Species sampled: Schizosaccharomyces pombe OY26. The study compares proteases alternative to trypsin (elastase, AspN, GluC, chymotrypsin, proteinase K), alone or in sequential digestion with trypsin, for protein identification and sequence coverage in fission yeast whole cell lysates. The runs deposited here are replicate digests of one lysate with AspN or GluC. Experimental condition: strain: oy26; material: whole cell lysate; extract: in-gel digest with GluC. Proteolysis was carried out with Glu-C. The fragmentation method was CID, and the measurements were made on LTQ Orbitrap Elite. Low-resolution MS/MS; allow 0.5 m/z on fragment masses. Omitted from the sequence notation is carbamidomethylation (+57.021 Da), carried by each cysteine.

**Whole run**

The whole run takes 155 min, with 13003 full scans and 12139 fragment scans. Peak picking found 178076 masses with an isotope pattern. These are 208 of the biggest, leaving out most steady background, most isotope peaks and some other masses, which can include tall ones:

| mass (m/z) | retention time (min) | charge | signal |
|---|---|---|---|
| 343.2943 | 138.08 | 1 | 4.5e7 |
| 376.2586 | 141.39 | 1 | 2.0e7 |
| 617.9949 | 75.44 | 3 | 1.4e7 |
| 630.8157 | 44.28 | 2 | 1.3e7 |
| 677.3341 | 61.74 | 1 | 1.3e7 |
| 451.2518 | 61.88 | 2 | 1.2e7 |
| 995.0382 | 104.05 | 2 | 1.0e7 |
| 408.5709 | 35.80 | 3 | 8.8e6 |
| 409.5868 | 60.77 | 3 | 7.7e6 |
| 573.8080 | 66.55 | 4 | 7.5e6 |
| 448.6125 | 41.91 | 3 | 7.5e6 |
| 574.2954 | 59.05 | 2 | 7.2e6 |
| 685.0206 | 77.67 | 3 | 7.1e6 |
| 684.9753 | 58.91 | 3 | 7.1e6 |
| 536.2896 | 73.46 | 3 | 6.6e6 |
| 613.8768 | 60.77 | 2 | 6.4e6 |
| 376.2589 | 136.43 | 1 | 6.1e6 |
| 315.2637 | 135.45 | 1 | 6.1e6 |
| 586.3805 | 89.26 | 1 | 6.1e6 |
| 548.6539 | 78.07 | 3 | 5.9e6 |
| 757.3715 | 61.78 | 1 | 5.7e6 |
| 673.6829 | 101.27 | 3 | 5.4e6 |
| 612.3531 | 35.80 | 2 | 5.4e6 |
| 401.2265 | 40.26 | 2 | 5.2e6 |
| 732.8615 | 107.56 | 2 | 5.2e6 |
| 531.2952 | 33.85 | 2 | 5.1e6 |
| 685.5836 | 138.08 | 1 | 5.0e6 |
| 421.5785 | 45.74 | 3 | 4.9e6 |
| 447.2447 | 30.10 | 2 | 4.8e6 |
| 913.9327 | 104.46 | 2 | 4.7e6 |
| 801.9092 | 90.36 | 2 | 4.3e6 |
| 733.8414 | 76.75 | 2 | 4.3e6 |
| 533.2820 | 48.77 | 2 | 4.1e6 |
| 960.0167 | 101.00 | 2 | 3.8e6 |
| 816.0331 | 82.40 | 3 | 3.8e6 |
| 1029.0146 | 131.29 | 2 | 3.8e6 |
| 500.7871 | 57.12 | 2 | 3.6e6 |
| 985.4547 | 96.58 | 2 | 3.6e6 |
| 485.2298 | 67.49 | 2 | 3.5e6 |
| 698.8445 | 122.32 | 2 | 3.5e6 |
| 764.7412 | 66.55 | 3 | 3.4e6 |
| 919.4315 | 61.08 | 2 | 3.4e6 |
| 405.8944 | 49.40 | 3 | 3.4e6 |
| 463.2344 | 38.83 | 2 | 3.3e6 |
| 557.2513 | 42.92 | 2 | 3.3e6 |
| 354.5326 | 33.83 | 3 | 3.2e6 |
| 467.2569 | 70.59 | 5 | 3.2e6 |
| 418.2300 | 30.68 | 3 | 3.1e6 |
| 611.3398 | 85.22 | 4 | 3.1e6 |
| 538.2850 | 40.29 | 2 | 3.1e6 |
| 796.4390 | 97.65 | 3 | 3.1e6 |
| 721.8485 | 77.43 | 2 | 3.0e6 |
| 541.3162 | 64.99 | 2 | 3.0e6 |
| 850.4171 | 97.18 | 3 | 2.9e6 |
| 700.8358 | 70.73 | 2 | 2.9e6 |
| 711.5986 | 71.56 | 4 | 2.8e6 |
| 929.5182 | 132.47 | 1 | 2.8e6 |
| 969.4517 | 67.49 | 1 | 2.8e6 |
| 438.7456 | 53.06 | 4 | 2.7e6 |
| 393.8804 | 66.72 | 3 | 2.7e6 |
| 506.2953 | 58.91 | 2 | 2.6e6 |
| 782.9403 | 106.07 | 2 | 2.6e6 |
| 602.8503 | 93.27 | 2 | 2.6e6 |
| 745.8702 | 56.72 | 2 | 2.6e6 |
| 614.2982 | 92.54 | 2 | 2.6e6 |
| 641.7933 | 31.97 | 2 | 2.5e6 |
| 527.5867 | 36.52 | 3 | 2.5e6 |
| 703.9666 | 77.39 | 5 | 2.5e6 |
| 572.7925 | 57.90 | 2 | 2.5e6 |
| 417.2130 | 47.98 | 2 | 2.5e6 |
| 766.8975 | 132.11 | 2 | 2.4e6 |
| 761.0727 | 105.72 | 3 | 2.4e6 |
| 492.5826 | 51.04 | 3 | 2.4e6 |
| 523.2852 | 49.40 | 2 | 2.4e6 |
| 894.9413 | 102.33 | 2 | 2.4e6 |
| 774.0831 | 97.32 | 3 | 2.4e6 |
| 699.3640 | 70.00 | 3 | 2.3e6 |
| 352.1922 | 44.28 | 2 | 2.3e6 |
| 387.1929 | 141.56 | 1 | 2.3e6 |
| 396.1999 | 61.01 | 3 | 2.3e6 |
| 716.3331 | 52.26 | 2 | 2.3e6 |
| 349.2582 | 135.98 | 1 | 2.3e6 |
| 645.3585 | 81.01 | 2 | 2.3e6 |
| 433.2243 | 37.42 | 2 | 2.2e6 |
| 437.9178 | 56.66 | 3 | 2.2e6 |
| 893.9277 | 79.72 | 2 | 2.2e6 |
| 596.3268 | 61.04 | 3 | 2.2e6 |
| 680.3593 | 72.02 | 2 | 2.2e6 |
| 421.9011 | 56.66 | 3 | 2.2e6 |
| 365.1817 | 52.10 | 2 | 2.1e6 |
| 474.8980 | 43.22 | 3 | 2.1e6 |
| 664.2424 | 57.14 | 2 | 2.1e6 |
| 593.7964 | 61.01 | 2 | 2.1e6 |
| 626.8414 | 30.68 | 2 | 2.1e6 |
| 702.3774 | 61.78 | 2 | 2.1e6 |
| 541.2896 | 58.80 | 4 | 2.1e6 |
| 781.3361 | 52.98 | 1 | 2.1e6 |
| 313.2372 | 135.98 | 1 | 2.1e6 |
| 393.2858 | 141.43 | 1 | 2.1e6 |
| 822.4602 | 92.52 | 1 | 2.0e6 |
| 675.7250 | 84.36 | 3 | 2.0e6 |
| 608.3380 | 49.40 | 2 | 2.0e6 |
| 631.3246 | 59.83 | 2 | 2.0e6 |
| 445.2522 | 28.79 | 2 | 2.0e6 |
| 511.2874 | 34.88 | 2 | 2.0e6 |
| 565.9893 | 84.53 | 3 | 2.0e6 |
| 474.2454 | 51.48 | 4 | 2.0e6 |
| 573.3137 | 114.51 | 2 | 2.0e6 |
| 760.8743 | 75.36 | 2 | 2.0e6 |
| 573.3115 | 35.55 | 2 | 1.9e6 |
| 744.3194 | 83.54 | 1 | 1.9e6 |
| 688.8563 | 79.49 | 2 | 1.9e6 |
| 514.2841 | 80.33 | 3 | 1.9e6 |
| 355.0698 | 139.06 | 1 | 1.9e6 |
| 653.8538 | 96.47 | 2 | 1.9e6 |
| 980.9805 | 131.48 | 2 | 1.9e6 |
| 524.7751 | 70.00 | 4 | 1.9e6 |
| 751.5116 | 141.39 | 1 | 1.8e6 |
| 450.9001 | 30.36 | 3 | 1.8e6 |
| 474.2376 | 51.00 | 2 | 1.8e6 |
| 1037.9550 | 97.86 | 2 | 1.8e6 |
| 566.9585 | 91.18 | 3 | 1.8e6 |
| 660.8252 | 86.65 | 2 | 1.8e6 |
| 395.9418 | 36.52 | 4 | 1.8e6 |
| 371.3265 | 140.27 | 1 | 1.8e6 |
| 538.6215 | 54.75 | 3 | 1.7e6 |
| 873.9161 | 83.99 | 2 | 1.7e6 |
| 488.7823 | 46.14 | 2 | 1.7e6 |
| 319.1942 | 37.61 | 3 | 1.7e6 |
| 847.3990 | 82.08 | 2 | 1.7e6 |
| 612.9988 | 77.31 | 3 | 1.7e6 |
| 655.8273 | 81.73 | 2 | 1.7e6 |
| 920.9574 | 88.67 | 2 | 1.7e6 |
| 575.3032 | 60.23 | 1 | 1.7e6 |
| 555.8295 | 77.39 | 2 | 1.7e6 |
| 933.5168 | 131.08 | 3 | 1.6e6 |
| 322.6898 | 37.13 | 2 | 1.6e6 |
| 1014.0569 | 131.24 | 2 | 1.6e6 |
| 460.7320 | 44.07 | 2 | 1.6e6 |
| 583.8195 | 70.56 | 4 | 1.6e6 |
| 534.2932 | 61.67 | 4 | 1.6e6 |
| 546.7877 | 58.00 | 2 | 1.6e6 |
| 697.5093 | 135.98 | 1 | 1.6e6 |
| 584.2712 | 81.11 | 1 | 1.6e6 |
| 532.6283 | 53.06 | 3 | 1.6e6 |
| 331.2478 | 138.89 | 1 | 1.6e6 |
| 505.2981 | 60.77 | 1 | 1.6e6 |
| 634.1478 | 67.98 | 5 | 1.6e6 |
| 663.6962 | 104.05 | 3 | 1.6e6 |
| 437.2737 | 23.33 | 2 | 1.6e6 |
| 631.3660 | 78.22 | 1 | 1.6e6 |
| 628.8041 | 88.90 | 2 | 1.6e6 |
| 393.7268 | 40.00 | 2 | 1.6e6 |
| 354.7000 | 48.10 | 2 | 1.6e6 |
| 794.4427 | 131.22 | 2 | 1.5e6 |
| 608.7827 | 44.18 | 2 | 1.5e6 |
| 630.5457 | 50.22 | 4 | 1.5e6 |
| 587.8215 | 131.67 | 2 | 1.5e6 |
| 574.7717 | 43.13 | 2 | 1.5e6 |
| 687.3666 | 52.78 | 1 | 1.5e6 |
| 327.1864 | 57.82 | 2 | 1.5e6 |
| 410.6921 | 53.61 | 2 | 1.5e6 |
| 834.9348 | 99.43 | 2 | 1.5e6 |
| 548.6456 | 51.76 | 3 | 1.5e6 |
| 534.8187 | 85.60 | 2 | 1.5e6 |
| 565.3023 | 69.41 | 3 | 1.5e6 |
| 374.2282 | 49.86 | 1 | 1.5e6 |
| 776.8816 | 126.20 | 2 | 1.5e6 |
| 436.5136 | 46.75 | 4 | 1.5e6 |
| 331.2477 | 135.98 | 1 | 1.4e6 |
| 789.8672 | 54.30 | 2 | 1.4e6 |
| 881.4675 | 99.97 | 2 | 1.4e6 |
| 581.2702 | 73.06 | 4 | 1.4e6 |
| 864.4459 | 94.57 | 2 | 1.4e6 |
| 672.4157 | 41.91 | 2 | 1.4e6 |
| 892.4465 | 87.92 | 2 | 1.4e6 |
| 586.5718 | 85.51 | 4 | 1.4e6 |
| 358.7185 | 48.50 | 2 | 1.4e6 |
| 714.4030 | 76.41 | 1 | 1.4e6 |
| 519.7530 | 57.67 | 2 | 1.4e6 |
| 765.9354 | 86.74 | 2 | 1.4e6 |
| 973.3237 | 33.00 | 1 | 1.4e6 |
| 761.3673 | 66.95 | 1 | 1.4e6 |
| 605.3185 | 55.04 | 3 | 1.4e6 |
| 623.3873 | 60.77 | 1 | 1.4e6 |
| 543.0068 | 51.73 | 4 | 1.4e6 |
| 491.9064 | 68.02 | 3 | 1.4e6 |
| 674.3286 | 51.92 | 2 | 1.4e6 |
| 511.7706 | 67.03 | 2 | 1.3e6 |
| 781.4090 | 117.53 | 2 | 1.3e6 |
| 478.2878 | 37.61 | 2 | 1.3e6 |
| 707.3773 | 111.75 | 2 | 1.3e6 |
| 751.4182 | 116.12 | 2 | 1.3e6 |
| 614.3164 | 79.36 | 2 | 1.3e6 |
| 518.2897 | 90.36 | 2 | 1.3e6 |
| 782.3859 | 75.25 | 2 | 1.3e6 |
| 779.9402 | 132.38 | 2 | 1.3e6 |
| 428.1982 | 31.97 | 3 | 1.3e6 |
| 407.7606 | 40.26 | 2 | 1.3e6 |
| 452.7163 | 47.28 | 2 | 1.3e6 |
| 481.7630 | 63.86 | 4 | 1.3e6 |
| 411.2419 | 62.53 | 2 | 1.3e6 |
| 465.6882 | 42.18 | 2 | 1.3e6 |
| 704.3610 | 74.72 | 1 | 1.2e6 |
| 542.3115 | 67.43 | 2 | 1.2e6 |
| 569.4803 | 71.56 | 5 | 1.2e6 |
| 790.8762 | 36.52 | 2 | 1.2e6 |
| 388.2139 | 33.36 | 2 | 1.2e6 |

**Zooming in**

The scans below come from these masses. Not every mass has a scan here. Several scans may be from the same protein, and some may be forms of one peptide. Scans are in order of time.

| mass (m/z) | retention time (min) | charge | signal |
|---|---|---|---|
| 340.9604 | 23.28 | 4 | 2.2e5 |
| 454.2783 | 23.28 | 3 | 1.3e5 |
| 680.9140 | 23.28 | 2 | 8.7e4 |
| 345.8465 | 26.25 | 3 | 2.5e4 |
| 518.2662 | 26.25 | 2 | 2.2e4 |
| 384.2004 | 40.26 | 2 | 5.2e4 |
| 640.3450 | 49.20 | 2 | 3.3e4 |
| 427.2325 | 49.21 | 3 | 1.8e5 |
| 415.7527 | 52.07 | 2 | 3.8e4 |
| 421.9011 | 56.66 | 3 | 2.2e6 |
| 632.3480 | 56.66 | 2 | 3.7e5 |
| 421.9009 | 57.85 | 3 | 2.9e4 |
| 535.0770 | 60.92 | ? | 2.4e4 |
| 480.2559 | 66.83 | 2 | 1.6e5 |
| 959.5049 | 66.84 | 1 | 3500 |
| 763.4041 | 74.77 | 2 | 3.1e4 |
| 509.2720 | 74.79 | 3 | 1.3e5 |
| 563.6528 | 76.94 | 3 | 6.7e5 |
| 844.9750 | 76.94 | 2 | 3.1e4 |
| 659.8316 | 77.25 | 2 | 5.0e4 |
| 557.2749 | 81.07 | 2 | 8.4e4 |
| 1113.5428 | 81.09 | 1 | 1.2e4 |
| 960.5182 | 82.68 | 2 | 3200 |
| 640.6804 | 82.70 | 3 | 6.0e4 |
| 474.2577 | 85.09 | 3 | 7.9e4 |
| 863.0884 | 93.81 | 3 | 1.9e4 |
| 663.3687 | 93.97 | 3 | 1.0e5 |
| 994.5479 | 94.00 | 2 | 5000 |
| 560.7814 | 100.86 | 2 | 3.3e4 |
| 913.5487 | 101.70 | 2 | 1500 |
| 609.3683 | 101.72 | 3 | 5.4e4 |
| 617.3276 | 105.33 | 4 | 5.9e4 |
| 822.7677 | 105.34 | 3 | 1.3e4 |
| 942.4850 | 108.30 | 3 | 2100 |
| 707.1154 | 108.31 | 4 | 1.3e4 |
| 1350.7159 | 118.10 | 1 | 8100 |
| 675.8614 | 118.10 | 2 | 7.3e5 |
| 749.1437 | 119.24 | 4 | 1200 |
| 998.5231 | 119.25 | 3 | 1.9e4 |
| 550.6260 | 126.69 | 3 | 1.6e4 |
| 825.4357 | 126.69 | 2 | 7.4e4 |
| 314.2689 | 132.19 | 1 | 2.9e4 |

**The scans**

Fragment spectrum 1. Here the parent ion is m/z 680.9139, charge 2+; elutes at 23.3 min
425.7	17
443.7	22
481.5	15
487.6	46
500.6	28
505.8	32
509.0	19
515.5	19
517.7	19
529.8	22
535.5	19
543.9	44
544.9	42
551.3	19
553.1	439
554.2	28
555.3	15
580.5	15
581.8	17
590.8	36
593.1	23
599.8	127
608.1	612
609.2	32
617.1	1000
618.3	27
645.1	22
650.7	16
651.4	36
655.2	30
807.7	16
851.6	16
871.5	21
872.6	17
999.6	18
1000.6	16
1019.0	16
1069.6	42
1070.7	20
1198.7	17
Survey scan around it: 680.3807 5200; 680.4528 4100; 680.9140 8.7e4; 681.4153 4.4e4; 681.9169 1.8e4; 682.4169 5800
First choice: VVKARRASSMKK
Confidence in the match: 99%
Fragment annotation: [(543.9, "b10²⁺"), (599.8, "b11-NH3²⁺"), (608.1, "b11²⁺"), (651.4, "y6"), (1069.6, "b10-NH3"), (1070.7, "b10-NH3 M+1")]

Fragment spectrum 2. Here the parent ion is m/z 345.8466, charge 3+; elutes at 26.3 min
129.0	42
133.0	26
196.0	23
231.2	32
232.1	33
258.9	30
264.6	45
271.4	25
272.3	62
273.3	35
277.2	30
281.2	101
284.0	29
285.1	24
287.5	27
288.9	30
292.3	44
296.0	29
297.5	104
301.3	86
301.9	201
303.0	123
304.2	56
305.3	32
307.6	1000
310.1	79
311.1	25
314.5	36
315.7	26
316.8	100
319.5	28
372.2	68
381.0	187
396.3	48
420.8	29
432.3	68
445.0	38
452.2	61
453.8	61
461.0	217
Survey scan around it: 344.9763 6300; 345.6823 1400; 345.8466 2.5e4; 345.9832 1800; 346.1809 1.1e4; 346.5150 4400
First choice: DCKSLKRE
Confidence in the match: 99%
Fragment annotation: [(307.6, "y7³⁺"), (316.8, "y5²⁺"), (381.0, "y6²⁺"), (432.3, "y3"), (461.0, "y7²⁺")]

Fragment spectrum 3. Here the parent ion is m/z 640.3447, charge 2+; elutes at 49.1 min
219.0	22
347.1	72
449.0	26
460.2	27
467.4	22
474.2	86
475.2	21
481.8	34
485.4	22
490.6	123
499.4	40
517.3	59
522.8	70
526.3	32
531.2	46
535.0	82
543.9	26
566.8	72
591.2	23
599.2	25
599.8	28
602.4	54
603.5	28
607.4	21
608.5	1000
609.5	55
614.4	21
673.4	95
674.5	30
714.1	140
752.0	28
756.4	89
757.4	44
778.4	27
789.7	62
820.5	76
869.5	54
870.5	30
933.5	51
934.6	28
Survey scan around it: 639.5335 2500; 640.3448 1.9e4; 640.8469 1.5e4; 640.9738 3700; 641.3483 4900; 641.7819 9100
First choice: FAQLM[+15.9949]AKRVAE
Confidence in the match: 99%
Fragment annotation: [(347.1, "b3"), (460.2, "b4"), (474.2, "y4"), (475.2, "y4 M+1"), (602.4, "y5"), (603.5, "y5 M+1"), (607.4, "b5"), (673.4, "y6"), (674.5, "y6 M+1"), (778.4, "a7"), (820.5, "y7"), (933.5, "y8")]

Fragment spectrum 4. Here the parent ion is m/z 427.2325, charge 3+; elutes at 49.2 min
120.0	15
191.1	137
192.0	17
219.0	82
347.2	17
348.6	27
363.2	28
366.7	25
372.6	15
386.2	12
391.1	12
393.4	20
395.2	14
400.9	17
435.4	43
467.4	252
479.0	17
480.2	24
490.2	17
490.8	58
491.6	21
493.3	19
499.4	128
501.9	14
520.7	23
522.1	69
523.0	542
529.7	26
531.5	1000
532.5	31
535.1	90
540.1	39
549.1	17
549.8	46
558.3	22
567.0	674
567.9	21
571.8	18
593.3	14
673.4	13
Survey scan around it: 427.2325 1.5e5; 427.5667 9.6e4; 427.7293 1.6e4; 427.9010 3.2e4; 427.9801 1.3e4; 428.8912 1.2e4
First choice: FAQLM[+15.9949]AKRVAE
Confidence in the match: 99%
Fragment annotation: [(191.1, "a2"), (219.0, "y2 or b2"), (467.4, "y8²⁺"), (531.5, "y9²⁺ or b9²⁺"), (567.0, "y10²⁺ or b10²⁺")]

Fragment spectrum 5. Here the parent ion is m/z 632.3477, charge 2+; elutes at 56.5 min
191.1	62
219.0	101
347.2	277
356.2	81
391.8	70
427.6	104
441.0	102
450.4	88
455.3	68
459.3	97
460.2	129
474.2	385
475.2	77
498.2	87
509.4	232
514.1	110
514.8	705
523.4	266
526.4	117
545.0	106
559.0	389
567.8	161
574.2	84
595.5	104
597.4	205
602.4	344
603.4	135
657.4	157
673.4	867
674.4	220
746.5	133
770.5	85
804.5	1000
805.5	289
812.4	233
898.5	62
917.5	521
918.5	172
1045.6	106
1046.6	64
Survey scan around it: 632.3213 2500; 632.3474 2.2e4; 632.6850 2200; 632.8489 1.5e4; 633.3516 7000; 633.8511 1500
Against scan 3, this peptide measures about 15.99 Da lighter. Recurring here: scan 3's b3, b4, y4, y5 and y6. Moved by the same mass: scan 3's y7 to 804.5, y8 to 917.5.
First choice: FAQLMAKRVAE
Confidence in the match: 99%
Fragment annotation: [(191.1, "a2"), (219.0, "y2 or b2"), (347.2, "b3"), (450.4, "y8-H2O²⁺"), (459.3, "y8²⁺"), (460.2, "b4"), (474.2, "y4"), (475.2, "y4 M+1"), (523.4, "y9²⁺ or b9²⁺"), (559.0, "y10²⁺ or b10²⁺"), (602.4, "y5"), (603.4, "y5 M+1"), (673.4, "y6"), (674.4, "y6 M+1"), (804.5, "y7"), (805.5, "y7 M+1"), (917.5, "y8"), (918.5, "y8 M+1"), (1045.6, "y9 or b9")]

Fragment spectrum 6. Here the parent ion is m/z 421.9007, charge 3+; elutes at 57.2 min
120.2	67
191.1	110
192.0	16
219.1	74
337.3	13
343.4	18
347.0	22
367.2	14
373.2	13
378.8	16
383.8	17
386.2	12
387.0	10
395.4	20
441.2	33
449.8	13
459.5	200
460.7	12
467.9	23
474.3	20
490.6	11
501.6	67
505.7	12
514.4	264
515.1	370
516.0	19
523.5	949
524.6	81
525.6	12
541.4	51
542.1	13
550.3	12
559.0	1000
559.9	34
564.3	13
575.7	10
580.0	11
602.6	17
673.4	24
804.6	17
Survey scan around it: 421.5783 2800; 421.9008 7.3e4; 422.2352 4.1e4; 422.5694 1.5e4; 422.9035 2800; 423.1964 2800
The same neutral mass as scan 5, at another charge. The peaks in common include that scan's b3, y6 and y8²⁺.
First choice: FAQLMAKRVAE
Confidence in the match: 99%
Fragment annotation: [(191.1, "a2"), (347.0, "b3"), (459.5, "y8²⁺"), (514.4, "b9-H2O²⁺ or y9-H2O²⁺"), (523.5, "y9²⁺ or b9²⁺"), (559.0, "b10²⁺ or y10²⁺"), (673.4, "y6")]

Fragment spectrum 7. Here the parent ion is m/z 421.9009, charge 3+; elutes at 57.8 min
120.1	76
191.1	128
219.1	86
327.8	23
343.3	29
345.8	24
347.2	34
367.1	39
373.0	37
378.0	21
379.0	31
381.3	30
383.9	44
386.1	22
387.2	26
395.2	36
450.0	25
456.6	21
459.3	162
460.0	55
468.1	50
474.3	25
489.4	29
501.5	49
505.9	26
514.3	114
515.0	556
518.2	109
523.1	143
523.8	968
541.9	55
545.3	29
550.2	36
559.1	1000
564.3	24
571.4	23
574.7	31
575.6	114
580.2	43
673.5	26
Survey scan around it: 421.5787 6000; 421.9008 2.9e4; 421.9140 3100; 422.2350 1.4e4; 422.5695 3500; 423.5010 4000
Same neutral mass as scan 5, in a different charge state. Recurring here: scan 5's b3, y4, y6 and y8²⁺.
First choice: FAQLMAKRVAE
Confidence in the match: 99%
Fragment annotation: [(191.1, "a2"), (219.1, "y2 or b2"), (347.2, "b3"), (459.3, "y8²⁺"), (474.3, "y4"), (514.3, "b9-H2O²⁺ or y9-H2O²⁺"), (523.1, "y9²⁺ or b9²⁺"), (559.1, "y10²⁺ or b10²⁺"), (673.5, "y6")]

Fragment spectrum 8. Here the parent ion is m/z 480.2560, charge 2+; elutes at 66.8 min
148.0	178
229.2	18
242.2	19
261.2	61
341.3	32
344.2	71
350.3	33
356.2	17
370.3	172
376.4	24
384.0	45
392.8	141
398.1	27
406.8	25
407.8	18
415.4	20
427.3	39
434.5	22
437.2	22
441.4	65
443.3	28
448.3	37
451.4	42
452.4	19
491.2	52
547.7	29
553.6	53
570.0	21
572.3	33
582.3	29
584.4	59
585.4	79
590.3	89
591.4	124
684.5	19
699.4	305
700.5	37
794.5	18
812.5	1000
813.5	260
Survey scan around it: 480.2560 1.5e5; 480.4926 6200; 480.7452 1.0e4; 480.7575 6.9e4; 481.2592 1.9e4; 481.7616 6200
First choice: KAGLVDDLE
Confidence in the match: 99%
Fragment annotation: [(148.0, "y1"), (229.2, "a3"), (261.2, "y2"), (370.3, "b4"), (441.4, "a5"), (451.4, "b5-H2O"), (491.2, "y4"), (572.3, "y5-H2O"), (584.4, "b6"), (590.3, "y5"), (699.4, "b7"), (700.5, "b7 M+1"), (794.5, "b8-H2O"), (812.5, "b8"), (813.5, "b8 M+1")]

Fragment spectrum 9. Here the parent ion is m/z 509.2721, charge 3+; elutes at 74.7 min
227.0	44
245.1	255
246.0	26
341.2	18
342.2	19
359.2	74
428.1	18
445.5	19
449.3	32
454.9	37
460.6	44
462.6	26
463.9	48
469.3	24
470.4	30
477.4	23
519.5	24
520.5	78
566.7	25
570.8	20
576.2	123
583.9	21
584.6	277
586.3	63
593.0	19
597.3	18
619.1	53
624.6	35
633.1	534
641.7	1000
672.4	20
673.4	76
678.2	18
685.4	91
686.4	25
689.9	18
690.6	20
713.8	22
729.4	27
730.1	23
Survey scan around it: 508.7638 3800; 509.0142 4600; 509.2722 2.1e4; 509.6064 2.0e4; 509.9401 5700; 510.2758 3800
First choice: HLGYDVKLIQNPE
Confidence in the match: 99%
Fragment annotation: [(245.1, "y2"), (359.2, "y3"), (463.9, "b8²⁺"), (469.3, "y4-H2O"), (520.5, "b9²⁺"), (576.2, "b10-NH3²⁺"), (584.6, "b10²⁺"), (586.3, "b5"), (641.7, "b11²⁺"), (685.4, "b6"), (686.4, "b6 M+1")]

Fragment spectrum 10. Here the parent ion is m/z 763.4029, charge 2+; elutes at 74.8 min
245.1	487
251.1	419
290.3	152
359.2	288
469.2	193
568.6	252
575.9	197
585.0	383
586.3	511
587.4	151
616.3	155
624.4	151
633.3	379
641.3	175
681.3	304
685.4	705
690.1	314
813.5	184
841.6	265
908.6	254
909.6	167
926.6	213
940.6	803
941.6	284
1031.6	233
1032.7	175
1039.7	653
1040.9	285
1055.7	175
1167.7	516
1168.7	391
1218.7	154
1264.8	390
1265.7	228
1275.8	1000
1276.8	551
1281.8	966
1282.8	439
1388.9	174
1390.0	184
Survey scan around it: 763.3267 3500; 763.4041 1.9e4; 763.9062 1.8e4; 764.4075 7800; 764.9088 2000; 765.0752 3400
The same neutral mass as scan 9, in a different charge state and at about the same time. Recurring here: that scan's b5, b6, b11²⁺, y2 and y3.
First choice: HLGYDVKLIQNPE
Confidence in the match: 99%
Fragment annotation: [(245.1, "y2"), (251.1, "b2"), (290.3, "b3-H2O"), (359.2, "y3"), (469.2, "y4-H2O"), (586.3, "b5"), (587.4, "b5 M+1"), (641.3, "b11²⁺"), (685.4, "b6"), (690.1, "b12²⁺"), (813.5, "b7"), (841.6, "y7"), (908.6, "b8-H2O"), (909.6, "b8-H2O M+1"), (926.6, "b8"), (940.6, "y8"), (941.6, "y8 M+1"), (1039.7, "b9"), (1055.7, "y9"), (1167.7, "b10"), (1168.7, "b10 M+1"), (1218.7, "y10"), (1275.8, "y11"), (1276.8, "y11 M+1"), (1281.8, "b11"), (1282.8, "b11 M+1"), (1388.9, "y12"), (1390.0, "y12 M+1")]

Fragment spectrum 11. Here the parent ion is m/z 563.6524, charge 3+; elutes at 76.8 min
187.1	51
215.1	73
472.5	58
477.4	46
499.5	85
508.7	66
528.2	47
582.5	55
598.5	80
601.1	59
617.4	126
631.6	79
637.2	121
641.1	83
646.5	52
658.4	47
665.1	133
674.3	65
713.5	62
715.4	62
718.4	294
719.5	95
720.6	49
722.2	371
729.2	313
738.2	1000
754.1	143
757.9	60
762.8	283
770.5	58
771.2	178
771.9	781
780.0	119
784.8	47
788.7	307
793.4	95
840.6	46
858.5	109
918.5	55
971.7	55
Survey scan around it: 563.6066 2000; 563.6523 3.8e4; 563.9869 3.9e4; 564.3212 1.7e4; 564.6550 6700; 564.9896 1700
First choice: ITSDKLLSLTKAGNVE
Confidence in the match: 80%
Other contenders: ITSDKLLSLTKAANVD (confidence 20%)
Another sequence also explains some of the peaks.
Fragment annotation for the first candidate: [(187.1, "a2"), (215.1, "b2"), (477.4, "b9-H2O²⁺"), (601.1, "b11²⁺"), (617.4, "y6"), (637.2, "y12²⁺"), (658.4, "b6"), (665.1, "b13²⁺"), (718.4, "y7"), (719.5, "y7 M+1"), (722.2, "b14²⁺"), (738.2, "y14²⁺"), (762.8, "b15-H2O²⁺ or b15-NH3²⁺"), (771.9, "b15²⁺"), (788.7, "y15²⁺"), (840.6, "b8-H2O"), (858.5, "b8"), (918.5, "y9"), (971.7, "b9")]

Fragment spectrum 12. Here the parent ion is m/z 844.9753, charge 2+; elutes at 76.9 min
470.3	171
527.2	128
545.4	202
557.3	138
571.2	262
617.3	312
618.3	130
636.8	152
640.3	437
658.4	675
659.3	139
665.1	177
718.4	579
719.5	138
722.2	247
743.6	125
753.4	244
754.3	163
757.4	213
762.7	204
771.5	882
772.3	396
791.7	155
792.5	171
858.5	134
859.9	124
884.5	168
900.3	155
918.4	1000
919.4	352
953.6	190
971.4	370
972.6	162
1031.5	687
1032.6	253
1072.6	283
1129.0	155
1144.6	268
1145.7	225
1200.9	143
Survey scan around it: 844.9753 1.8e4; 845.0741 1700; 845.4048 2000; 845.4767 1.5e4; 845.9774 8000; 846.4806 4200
First choice: ITSDKLLSLTKAGNVE
Confidence in the match: 90%
Other contenders: ITSDKLLSLTKAANVD (confidence 10%)
Another sequence also explains some of the peaks.
Fragment annotation for the first candidate: [(527.2, "b5-H2O"), (617.3, "y6"), (618.3, "y6 M+1"), (636.8, "y12²⁺ or b12²⁺"), (640.3, "b6-H2O"), (658.4, "b6"), (659.3, "b6 M+1"), (718.4, "y7"), (719.5, "y7 M+1"), (753.4, "b7-H2O"), (771.5, "b7"), (772.3, "b7 M+1"), (858.5, "b8"), (918.4, "y9"), (919.4, "y9 M+1"), (953.6, "b9-H2O"), (971.4, "b9"), (972.6, "b9 M+1"), (1031.5, "y10"), (1032.6, "y10 M+1"), (1072.6, "b10"), (1144.6, "y11"), (1145.7, "y11 M+1")]

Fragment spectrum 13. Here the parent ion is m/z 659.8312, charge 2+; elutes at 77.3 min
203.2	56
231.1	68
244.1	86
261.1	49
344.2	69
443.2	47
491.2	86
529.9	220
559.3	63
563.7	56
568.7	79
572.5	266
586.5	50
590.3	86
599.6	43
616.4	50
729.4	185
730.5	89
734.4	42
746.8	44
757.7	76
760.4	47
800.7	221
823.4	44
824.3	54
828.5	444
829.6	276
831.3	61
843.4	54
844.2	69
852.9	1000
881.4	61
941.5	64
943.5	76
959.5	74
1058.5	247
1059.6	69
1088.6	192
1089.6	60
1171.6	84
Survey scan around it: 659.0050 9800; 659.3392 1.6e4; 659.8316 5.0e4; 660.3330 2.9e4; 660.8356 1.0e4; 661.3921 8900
Compared with scan 8, the neutral mass is about 359.15 Da heavier. The peaks in common include that scan's y2, y4 and y5. Shifted by that mass: that scan's b4 to 729.4 (b7 here), b6 to 943.5 (b9 here), b7 to 1058.5 (b10 here), b8 to 1171.6 (b11 here).
First choice: MVEKAGLVDDLE
Confidence in the match: 99%
Fragment annotation: [(203.2, "a2"), (231.1, "b2"), (244.1, "y2-NH3"), (261.1, "y2"), (491.2, "y4"), (529.9, "b10²⁺"), (559.3, "b5"), (590.3, "y5"), (616.4, "b6"), (729.4, "b7"), (730.5, "b7 M+1"), (760.4, "y7"), (828.5, "b8"), (829.6, "b8 M+1"), (831.3, "y8"), (941.5, "y9-H2O"), (943.5, "b9"), (959.5, "y9"), (1058.5, "b10"), (1059.6, "b10 M+1"), (1088.6, "y10"), (1089.6, "y10 M+1"), (1171.6, "b11")]

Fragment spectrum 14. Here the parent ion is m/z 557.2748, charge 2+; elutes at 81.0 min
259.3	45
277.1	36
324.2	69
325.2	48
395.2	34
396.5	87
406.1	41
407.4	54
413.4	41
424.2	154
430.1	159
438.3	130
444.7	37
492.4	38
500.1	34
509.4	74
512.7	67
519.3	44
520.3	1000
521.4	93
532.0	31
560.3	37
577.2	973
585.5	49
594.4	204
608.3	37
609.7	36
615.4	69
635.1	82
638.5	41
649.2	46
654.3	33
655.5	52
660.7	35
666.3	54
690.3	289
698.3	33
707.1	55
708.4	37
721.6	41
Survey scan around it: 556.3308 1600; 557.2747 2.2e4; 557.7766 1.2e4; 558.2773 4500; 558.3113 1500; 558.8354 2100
First choice: VNPLLGNEEE
Confidence in the match: 99%
Fragment annotation: [(277.1, "y2"), (406.1, "y3"), (424.2, "b4"), (509.4, "a5"), (519.3, "b5-H2O"), (520.3, "y4"), (521.4, "y4 M+1"), (560.3, "y5-NH3"), (577.2, "y5"), (594.4, "b6"), (690.3, "y6"), (708.4, "b7")]

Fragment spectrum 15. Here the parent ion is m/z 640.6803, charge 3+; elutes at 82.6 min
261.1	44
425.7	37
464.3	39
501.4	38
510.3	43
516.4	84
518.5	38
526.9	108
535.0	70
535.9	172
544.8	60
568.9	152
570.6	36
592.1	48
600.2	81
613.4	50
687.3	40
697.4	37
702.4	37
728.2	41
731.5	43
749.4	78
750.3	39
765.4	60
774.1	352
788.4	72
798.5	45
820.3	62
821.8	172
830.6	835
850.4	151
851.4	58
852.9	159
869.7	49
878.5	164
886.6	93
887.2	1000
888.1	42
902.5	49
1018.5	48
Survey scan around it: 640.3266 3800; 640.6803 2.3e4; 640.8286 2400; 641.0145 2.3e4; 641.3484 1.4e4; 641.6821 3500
First choice: MKLNISYPANGTQKLIE
Confidence in the match: 99%
Fragment annotation: [(261.1, "y2"), (425.7, "b7²⁺"), (516.4, "b14³⁺"), (526.9, "y10-H2O²⁺"), (535.9, "y10²⁺"), (600.2, "b5"), (613.4, "y5-NH3"), (687.3, "b6"), (731.5, "y6"), (774.1, "b14²⁺"), (788.4, "y7"), (830.6, "b15²⁺"), (850.4, "b7"), (851.4, "b7 M+1"), (878.5, "b16-NH3²⁺ or b16-H2O²⁺"), (887.2, "b16²⁺"), (902.5, "y8"), (1018.5, "b9")]

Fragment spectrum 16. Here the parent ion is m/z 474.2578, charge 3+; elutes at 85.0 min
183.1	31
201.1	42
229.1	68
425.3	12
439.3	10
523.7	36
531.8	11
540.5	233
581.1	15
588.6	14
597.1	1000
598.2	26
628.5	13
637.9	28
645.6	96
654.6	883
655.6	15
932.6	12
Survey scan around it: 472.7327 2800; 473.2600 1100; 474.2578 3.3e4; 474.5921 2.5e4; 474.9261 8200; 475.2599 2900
First choice: IDLYNRWKALE
Confidence in the match: 90%
Fragment annotation: [(201.1, "a2"), (229.1, "b2"), (540.5, "y8²⁺"), (597.1, "y9²⁺"), (645.6, "y10-H2O²⁺"), (654.6, "y10²⁺")]

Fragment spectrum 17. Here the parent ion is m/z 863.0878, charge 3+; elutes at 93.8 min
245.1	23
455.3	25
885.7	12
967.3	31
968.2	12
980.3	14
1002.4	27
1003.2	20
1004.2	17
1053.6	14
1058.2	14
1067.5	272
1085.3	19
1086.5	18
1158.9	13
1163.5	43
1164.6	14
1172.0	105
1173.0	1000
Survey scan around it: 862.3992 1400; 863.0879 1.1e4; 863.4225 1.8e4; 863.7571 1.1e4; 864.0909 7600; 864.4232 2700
First choice: SSPSKNLHGCPLSFSLGYAEPLPE
Confidence in the match: 90%
Fragment annotation: [(245.1, "y2"), (455.3, "y4"), (967.3, "b18²⁺"), (1002.4, "b19²⁺"), (1067.5, "b20²⁺"), (1172.0, "b22²⁺")]

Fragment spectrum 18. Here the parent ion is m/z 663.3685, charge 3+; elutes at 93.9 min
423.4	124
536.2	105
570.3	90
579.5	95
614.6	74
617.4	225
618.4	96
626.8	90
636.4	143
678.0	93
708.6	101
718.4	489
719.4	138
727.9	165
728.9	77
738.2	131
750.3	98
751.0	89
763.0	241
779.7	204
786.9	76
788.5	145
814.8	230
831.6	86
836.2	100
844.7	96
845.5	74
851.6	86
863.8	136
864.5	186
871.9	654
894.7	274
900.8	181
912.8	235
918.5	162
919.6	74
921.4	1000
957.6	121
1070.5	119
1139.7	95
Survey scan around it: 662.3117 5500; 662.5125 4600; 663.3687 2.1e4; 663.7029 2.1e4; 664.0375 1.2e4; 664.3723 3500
Relative to scan 12, the neutral mass is about 299.15 Da heavier. Recurring here: scan 12's y6, y7 and y9. Shifted by that mass: that scan's b6 to 957.6 (b9 here), b7 to 1070.5 (b10 here).
First choice: GIEITSDKLLSLTKAGNVE
Confidence in the match: 98%
Fragment annotation: [(536.2, "b10²⁺"), (570.3, "b11-H2O²⁺"), (579.5, "b11²⁺"), (614.6, "b18³⁺"), (617.4, "y6"), (618.4, "y6 M+1"), (718.4, "y7"), (719.4, "y7 M+1"), (738.2, "y14²⁺"), (788.5, "y15²⁺"), (814.8, "b16²⁺"), (831.6, "y8"), (836.2, "y16-H2O²⁺"), (871.9, "b17²⁺"), (918.5, "y9"), (919.6, "y9 M+1"), (921.4, "b18²⁺"), (957.6, "b9"), (1070.5, "b10")]

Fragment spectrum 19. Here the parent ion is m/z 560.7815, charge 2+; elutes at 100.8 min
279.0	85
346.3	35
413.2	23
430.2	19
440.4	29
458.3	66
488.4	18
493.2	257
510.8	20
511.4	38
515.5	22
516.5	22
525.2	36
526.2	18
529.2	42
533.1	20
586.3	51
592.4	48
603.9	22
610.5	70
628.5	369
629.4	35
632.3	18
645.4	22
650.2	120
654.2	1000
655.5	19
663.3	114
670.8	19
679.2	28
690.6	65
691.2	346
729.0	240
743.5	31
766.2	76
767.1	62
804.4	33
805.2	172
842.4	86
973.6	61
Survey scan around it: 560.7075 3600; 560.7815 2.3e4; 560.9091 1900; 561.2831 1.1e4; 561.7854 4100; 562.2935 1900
First choice: SGTLVAVDVME
Confidence in the match: 50%
Other contenders: TGSLVAVDVME (confidence 50%)
Another sequence also explains some of the peaks.
Fragment annotation for the first candidate: [(279.0, "y2"), (440.4, "b5-H2O"), (458.3, "b5"), (493.2, "y4"), (511.4, "b6-H2O"), (529.2, "b6"), (592.4, "y5"), (628.5, "b7"), (629.4, "b7 M+1"), (645.4, "y6-H2O"), (663.3, "y6"), (743.5, "b8"), (842.4, "b9"), (973.6, "b10")]

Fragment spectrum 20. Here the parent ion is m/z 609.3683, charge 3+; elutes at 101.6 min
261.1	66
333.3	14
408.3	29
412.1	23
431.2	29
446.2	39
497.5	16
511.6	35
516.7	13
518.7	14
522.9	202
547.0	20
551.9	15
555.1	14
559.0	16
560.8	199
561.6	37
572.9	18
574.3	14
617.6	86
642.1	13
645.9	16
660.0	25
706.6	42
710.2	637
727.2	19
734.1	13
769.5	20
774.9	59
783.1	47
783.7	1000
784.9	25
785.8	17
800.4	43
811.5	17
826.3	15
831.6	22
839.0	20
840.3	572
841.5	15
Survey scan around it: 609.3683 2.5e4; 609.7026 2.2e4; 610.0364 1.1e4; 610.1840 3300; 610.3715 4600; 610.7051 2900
First choice: VKRIQSVPLVIGQFLE
Confidence in the match: 99%
Fragment annotation: [(261.1, "y2"), (408.3, "y3"), (511.6, "b9²⁺"), (522.9, "b14³⁺"), (560.8, "b10²⁺ or b15³⁺"), (617.6, "b11²⁺"), (706.6, "y6"), (710.2, "b13²⁺"), (783.7, "b14²⁺"), (840.3, "b15²⁺")]

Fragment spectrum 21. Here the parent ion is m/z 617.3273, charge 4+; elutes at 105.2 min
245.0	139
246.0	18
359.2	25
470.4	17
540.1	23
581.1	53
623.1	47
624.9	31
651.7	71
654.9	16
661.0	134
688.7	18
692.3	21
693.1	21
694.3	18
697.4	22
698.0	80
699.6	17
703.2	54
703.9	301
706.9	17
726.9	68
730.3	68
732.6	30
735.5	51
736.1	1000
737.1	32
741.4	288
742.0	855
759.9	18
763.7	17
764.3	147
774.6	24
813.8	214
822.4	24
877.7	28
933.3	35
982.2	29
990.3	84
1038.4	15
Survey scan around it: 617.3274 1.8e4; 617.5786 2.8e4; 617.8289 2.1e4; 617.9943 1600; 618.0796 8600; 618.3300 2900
First choice: KAGLVDDLEHLGYDVKLIQNPE
Confidence in the match: 99%
Fragment annotation: [(245.0, "y2"), (359.2, "y3"), (624.9, "b12²⁺"), (661.0, "b18³⁺ or y17-H2O³⁺"), (741.4, "b20³⁺"), (764.3, "b14²⁺"), (813.8, "b15²⁺"), (877.7, "b16²⁺"), (990.3, "b18²⁺ or y17-H2O²⁺")]

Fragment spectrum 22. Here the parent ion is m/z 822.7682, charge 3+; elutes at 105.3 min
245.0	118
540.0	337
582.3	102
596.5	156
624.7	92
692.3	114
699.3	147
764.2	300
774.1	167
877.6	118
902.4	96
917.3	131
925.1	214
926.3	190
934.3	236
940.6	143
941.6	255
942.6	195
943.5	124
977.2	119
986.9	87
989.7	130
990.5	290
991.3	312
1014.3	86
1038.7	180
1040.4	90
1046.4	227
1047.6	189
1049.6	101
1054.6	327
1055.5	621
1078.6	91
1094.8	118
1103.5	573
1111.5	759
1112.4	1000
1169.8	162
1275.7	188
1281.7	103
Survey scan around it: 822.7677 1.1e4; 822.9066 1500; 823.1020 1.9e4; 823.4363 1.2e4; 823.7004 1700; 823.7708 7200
The same neutral mass as scan 21, at another charge and at about the same time. The peaks in common include that scan's b12²⁺, b14²⁺, b16²⁺ and y2.
First choice: KAGLVDDLEHLGYDVKLIQNPE
Confidence in the match: 99%
Fragment annotation: [(245.0, "y2"), (540.0, "b10²⁺"), (582.3, "y5-H2O"), (596.5, "b11²⁺"), (624.7, "b12²⁺"), (699.3, "b7"), (764.2, "b14²⁺"), (774.1, "b21³⁺ or y21-H2O³⁺"), (877.6, "b16²⁺"), (925.1, "b17-H2O²⁺"), (934.3, "b17²⁺"), (940.6, "y8"), (941.6, "b9"), (942.6, "b9 M+1"), (990.5, "b18²⁺ or y17-H2O²⁺"), (1054.6, "b19²⁺"), (1055.5, "y9"), (1078.6, "b10"), (1111.5, "b20²⁺"), (1169.8, "y21²⁺"), (1275.7, "y11")]

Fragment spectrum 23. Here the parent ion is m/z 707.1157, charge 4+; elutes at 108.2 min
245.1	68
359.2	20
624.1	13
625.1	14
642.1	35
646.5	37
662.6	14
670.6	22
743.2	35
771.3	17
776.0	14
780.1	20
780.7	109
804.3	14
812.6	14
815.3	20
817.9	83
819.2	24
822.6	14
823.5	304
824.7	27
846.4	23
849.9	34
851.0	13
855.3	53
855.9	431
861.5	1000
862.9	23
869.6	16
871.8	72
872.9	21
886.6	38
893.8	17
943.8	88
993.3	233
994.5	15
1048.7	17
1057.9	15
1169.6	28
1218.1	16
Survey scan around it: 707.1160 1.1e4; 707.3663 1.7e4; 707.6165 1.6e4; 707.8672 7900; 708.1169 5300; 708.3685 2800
Compared with scan 22, this peptide measures about 359.15 Da heavier. The peaks in common include that scan's y2 and y21²⁺. Shifted by that mass, divided by the ion's charge: that scan's b14²⁺ to 943.8 (b17²⁺ here).
First choice: MVEKAGLVDDLEHLGYDVKLIQNPE
Confidence in the match: 99%
Fragment annotation: [(245.1, "y2"), (359.2, "y3"), (642.1, "b12-H2O²⁺"), (780.7, "b21³⁺"), (819.2, "y14-H2O²⁺"), (861.5, "b23³⁺"), (943.8, "b17²⁺"), (993.3, "b18²⁺"), (1169.6, "y21²⁺")]

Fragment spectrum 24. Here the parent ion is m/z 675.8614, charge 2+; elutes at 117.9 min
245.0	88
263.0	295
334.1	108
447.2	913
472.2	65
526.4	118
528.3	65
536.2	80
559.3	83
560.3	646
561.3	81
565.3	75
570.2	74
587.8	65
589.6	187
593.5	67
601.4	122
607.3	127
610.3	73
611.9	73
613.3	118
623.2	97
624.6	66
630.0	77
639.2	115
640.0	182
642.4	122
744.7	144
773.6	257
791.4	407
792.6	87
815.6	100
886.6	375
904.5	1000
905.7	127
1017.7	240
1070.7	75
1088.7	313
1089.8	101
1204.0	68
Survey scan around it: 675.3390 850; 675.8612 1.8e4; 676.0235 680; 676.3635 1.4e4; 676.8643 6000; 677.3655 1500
First choice: LATSYAALILADE
Confidence in the match: 99%
Fragment annotation: [(245.0, "y2-H2O"), (263.0, "y2"), (334.1, "y3"), (447.2, "y4"), (536.2, "b5"), (560.3, "y5"), (561.3, "y5 M+1"), (607.3, "b6"), (773.6, "b8-H2O"), (791.4, "b8"), (792.6, "b8 M+1"), (815.6, "y8"), (886.6, "b9-H2O"), (904.5, "b9"), (905.7, "b9 M+1"), (1017.7, "b10"), (1070.7, "b11-H2O"), (1088.7, "b11"), (1089.8, "b11 M+1")]

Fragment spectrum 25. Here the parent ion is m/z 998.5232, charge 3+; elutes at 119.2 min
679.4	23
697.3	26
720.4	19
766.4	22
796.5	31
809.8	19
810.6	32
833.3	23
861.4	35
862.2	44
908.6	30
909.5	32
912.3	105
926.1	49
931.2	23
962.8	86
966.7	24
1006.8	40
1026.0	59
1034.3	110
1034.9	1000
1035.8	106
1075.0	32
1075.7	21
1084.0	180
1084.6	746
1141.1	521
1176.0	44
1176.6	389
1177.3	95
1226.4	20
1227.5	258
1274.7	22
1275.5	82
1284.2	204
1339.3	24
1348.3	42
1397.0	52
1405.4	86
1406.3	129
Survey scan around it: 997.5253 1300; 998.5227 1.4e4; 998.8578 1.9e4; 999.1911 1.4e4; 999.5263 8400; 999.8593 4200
First choice: AIDQNTAIVGSTTGSNYVVRILSTLDRE
Confidence in the match: 90%
Fragment annotation: [(697.3, "b7-NH3"), (720.4, "y6"), (861.4, "y15²⁺"), (908.6, "b9-H2O"), (909.5, "b9-NH3"), (912.3, "y16²⁺"), (962.8, "y17²⁺"), (1034.9, "y19²⁺"), (1084.0, "y20²⁺"), (1141.1, "y21²⁺"), (1176.6, "y22²⁺"), (1274.7, "y24-H2O²⁺"), (1405.4, "y26²⁺")]

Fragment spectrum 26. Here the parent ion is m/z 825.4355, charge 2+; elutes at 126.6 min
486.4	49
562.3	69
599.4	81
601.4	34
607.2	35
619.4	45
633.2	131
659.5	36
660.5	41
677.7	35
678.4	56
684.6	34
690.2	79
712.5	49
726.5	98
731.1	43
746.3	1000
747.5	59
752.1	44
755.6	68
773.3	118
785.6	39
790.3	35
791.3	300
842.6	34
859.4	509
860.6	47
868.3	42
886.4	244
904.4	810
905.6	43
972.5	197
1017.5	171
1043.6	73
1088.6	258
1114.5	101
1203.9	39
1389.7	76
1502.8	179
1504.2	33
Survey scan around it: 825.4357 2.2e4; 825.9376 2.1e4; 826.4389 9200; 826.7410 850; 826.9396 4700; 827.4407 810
Relative to scan 24, the neutral mass is about 299.15 Da heavier. Shared peaks include that scan's b6, b8, b9, b10 and b11. Moved by the same mass: that scan's y2 to 562.3 (y5 here), y3 to 633.2 (y6 here), y4 to 746.3 (y7 here), y5 to 859.4 (y8 here), y8 to 1114.5 (y11 here).
First choice: LATSYAALILADEGIE
Confidence in the match: 99%
Fragment annotation: [(562.3, "y5"), (607.2, "b6"), (633.2, "y6"), (678.4, "b7"), (746.3, "y7"), (747.5, "y7 M+1"), (773.3, "b8-H2O"), (791.3, "b8"), (859.4, "y8"), (886.4, "b9-H2O"), (904.4, "b9"), (905.6, "b9 M+1"), (972.5, "y9"), (1017.5, "b10"), (1043.6, "y10"), (1088.6, "b11"), (1114.5, "y11"), (1389.7, "b14"), (1502.8, "b15")]

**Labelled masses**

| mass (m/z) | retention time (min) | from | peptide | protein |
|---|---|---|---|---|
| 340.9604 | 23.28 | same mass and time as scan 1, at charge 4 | VVKARRASSMKK | rps602 |
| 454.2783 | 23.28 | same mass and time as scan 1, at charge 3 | VVKARRASSMKK | rps602 |
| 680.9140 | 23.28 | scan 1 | VVKARRASSMKK | rps602 |
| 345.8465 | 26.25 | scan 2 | DCKSLKRE | rpt3 |
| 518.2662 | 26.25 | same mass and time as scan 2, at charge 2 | DCKSLKRE | rpt3 |
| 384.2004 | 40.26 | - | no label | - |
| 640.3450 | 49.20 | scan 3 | FAQLM[+15.9949]AKRVAE | rps602 (or a close relative) |
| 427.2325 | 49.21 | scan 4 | FAQLM[+15.9949]AKRVAE | rps602 (or a close relative) |
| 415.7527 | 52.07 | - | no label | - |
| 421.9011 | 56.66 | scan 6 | FAQLMAKRVAE | rps602 (or a close relative) |
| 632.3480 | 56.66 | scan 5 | FAQLMAKRVAE | rps602 (or a close relative) |
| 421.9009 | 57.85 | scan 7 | FAQLMAKRVAE | rps602 (or a close relative) |
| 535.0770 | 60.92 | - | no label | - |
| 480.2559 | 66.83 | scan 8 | KAGLVDDLE | aru1 |
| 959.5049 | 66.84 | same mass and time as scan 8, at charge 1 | KAGLVDDLE | aru1 |
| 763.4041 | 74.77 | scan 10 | HLGYDVKLIQNPE | aru1 |
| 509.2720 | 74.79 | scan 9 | HLGYDVKLIQNPE | aru1 |
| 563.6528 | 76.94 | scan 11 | ITSDKLLSLTKAGNVE (uncertain) | rpp103, if the peptide is right |
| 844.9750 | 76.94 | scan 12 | ITSDKLLSLTKAGNVE | rpp103 |
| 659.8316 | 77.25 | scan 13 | MVEKAGLVDDLE | aru1 |
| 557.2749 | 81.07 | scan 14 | VNPLLGNEEE | aru1 |
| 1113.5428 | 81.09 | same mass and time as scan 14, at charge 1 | VNPLLGNEEE | aru1 |
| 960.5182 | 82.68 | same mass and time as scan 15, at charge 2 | MKLNISYPANGTQKLIE | rps602 (or a close relative) |
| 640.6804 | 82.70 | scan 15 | MKLNISYPANGTQKLIE | rps602 (or a close relative) |
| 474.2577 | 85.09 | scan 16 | IDLYNRWKALE | rpt3 |
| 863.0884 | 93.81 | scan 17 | SSPSKNLHGCPLSFSLGYAEPLPE | aru1 (or a close relative) |
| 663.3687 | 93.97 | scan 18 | GIEITSDKLLSLTKAGNVE | rpp103 |
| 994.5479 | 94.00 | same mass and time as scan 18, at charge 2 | GIEITSDKLLSLTKAGNVE | rpp103 |
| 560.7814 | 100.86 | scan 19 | SGTLVAVDVME (uncertain) | aru1, if the peptide is right |
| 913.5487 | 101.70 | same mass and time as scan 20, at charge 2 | VKRIQSVPLVIGQFLE | rpt3 |
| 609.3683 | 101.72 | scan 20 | VKRIQSVPLVIGQFLE | rpt3 |
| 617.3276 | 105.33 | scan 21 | KAGLVDDLEHLGYDVKLIQNPE | aru1 |
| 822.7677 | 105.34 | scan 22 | KAGLVDDLEHLGYDVKLIQNPE | aru1 |
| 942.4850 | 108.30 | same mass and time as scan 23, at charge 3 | MVEKAGLVDDLEHLGYDVKLIQNPE | aru1 |
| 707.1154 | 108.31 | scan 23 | MVEKAGLVDDLEHLGYDVKLIQNPE | aru1 |
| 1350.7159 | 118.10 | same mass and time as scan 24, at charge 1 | LATSYAALILADE | rpp103 |
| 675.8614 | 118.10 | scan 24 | LATSYAALILADE | rpp103 |
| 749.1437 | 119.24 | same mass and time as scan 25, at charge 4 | AIDQNTAIVGSTTGSNYVVRILSTLDRE | rpt3 |
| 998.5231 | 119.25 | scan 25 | AIDQNTAIVGSTTGSNYVVRILSTLDRE | rpt3 |
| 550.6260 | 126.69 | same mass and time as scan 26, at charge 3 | LATSYAALILADEGIE | rpp103 |
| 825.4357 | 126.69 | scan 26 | LATSYAALILADEGIE | rpp103 |
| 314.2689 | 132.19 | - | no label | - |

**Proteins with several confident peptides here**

- Scans 1, 3, 4, 5, 6, 7 and 15: 3 peptides of Small ribosomal subunit protein eS6B (rps602, Q9C0Z7). These scans cover residues 1-17, 211-221 and 228-239 of its 239 residues. 2 of the peptides could also come from a close relative.
- Scans 2, 16, 20 and 25: 4 peptides of 26S proteasome regulatory subunit 6B homolog (rpt3, O74894). These scans cover residues 7-17, 33-40 and 48-91 of its 389 residues.
- Scans 8, 9, 10, 13, 14, 17, 21, 22 and 23: 7 peptides of Arginase (aru1, Q10066). These scans cover residues 46-70, 152-175 and 293-302 of its 323 residues. 1 of the peptides could also come from a close relative. Scan 19 may belong here too.
- Scans 12, 18, 24 and 26: 4 peptides of Large ribosomal subunit protein P1C (rpp103, Q9UU78). These scans cover residues 6-37 of its 109 residues. Scan 11 may belong here too.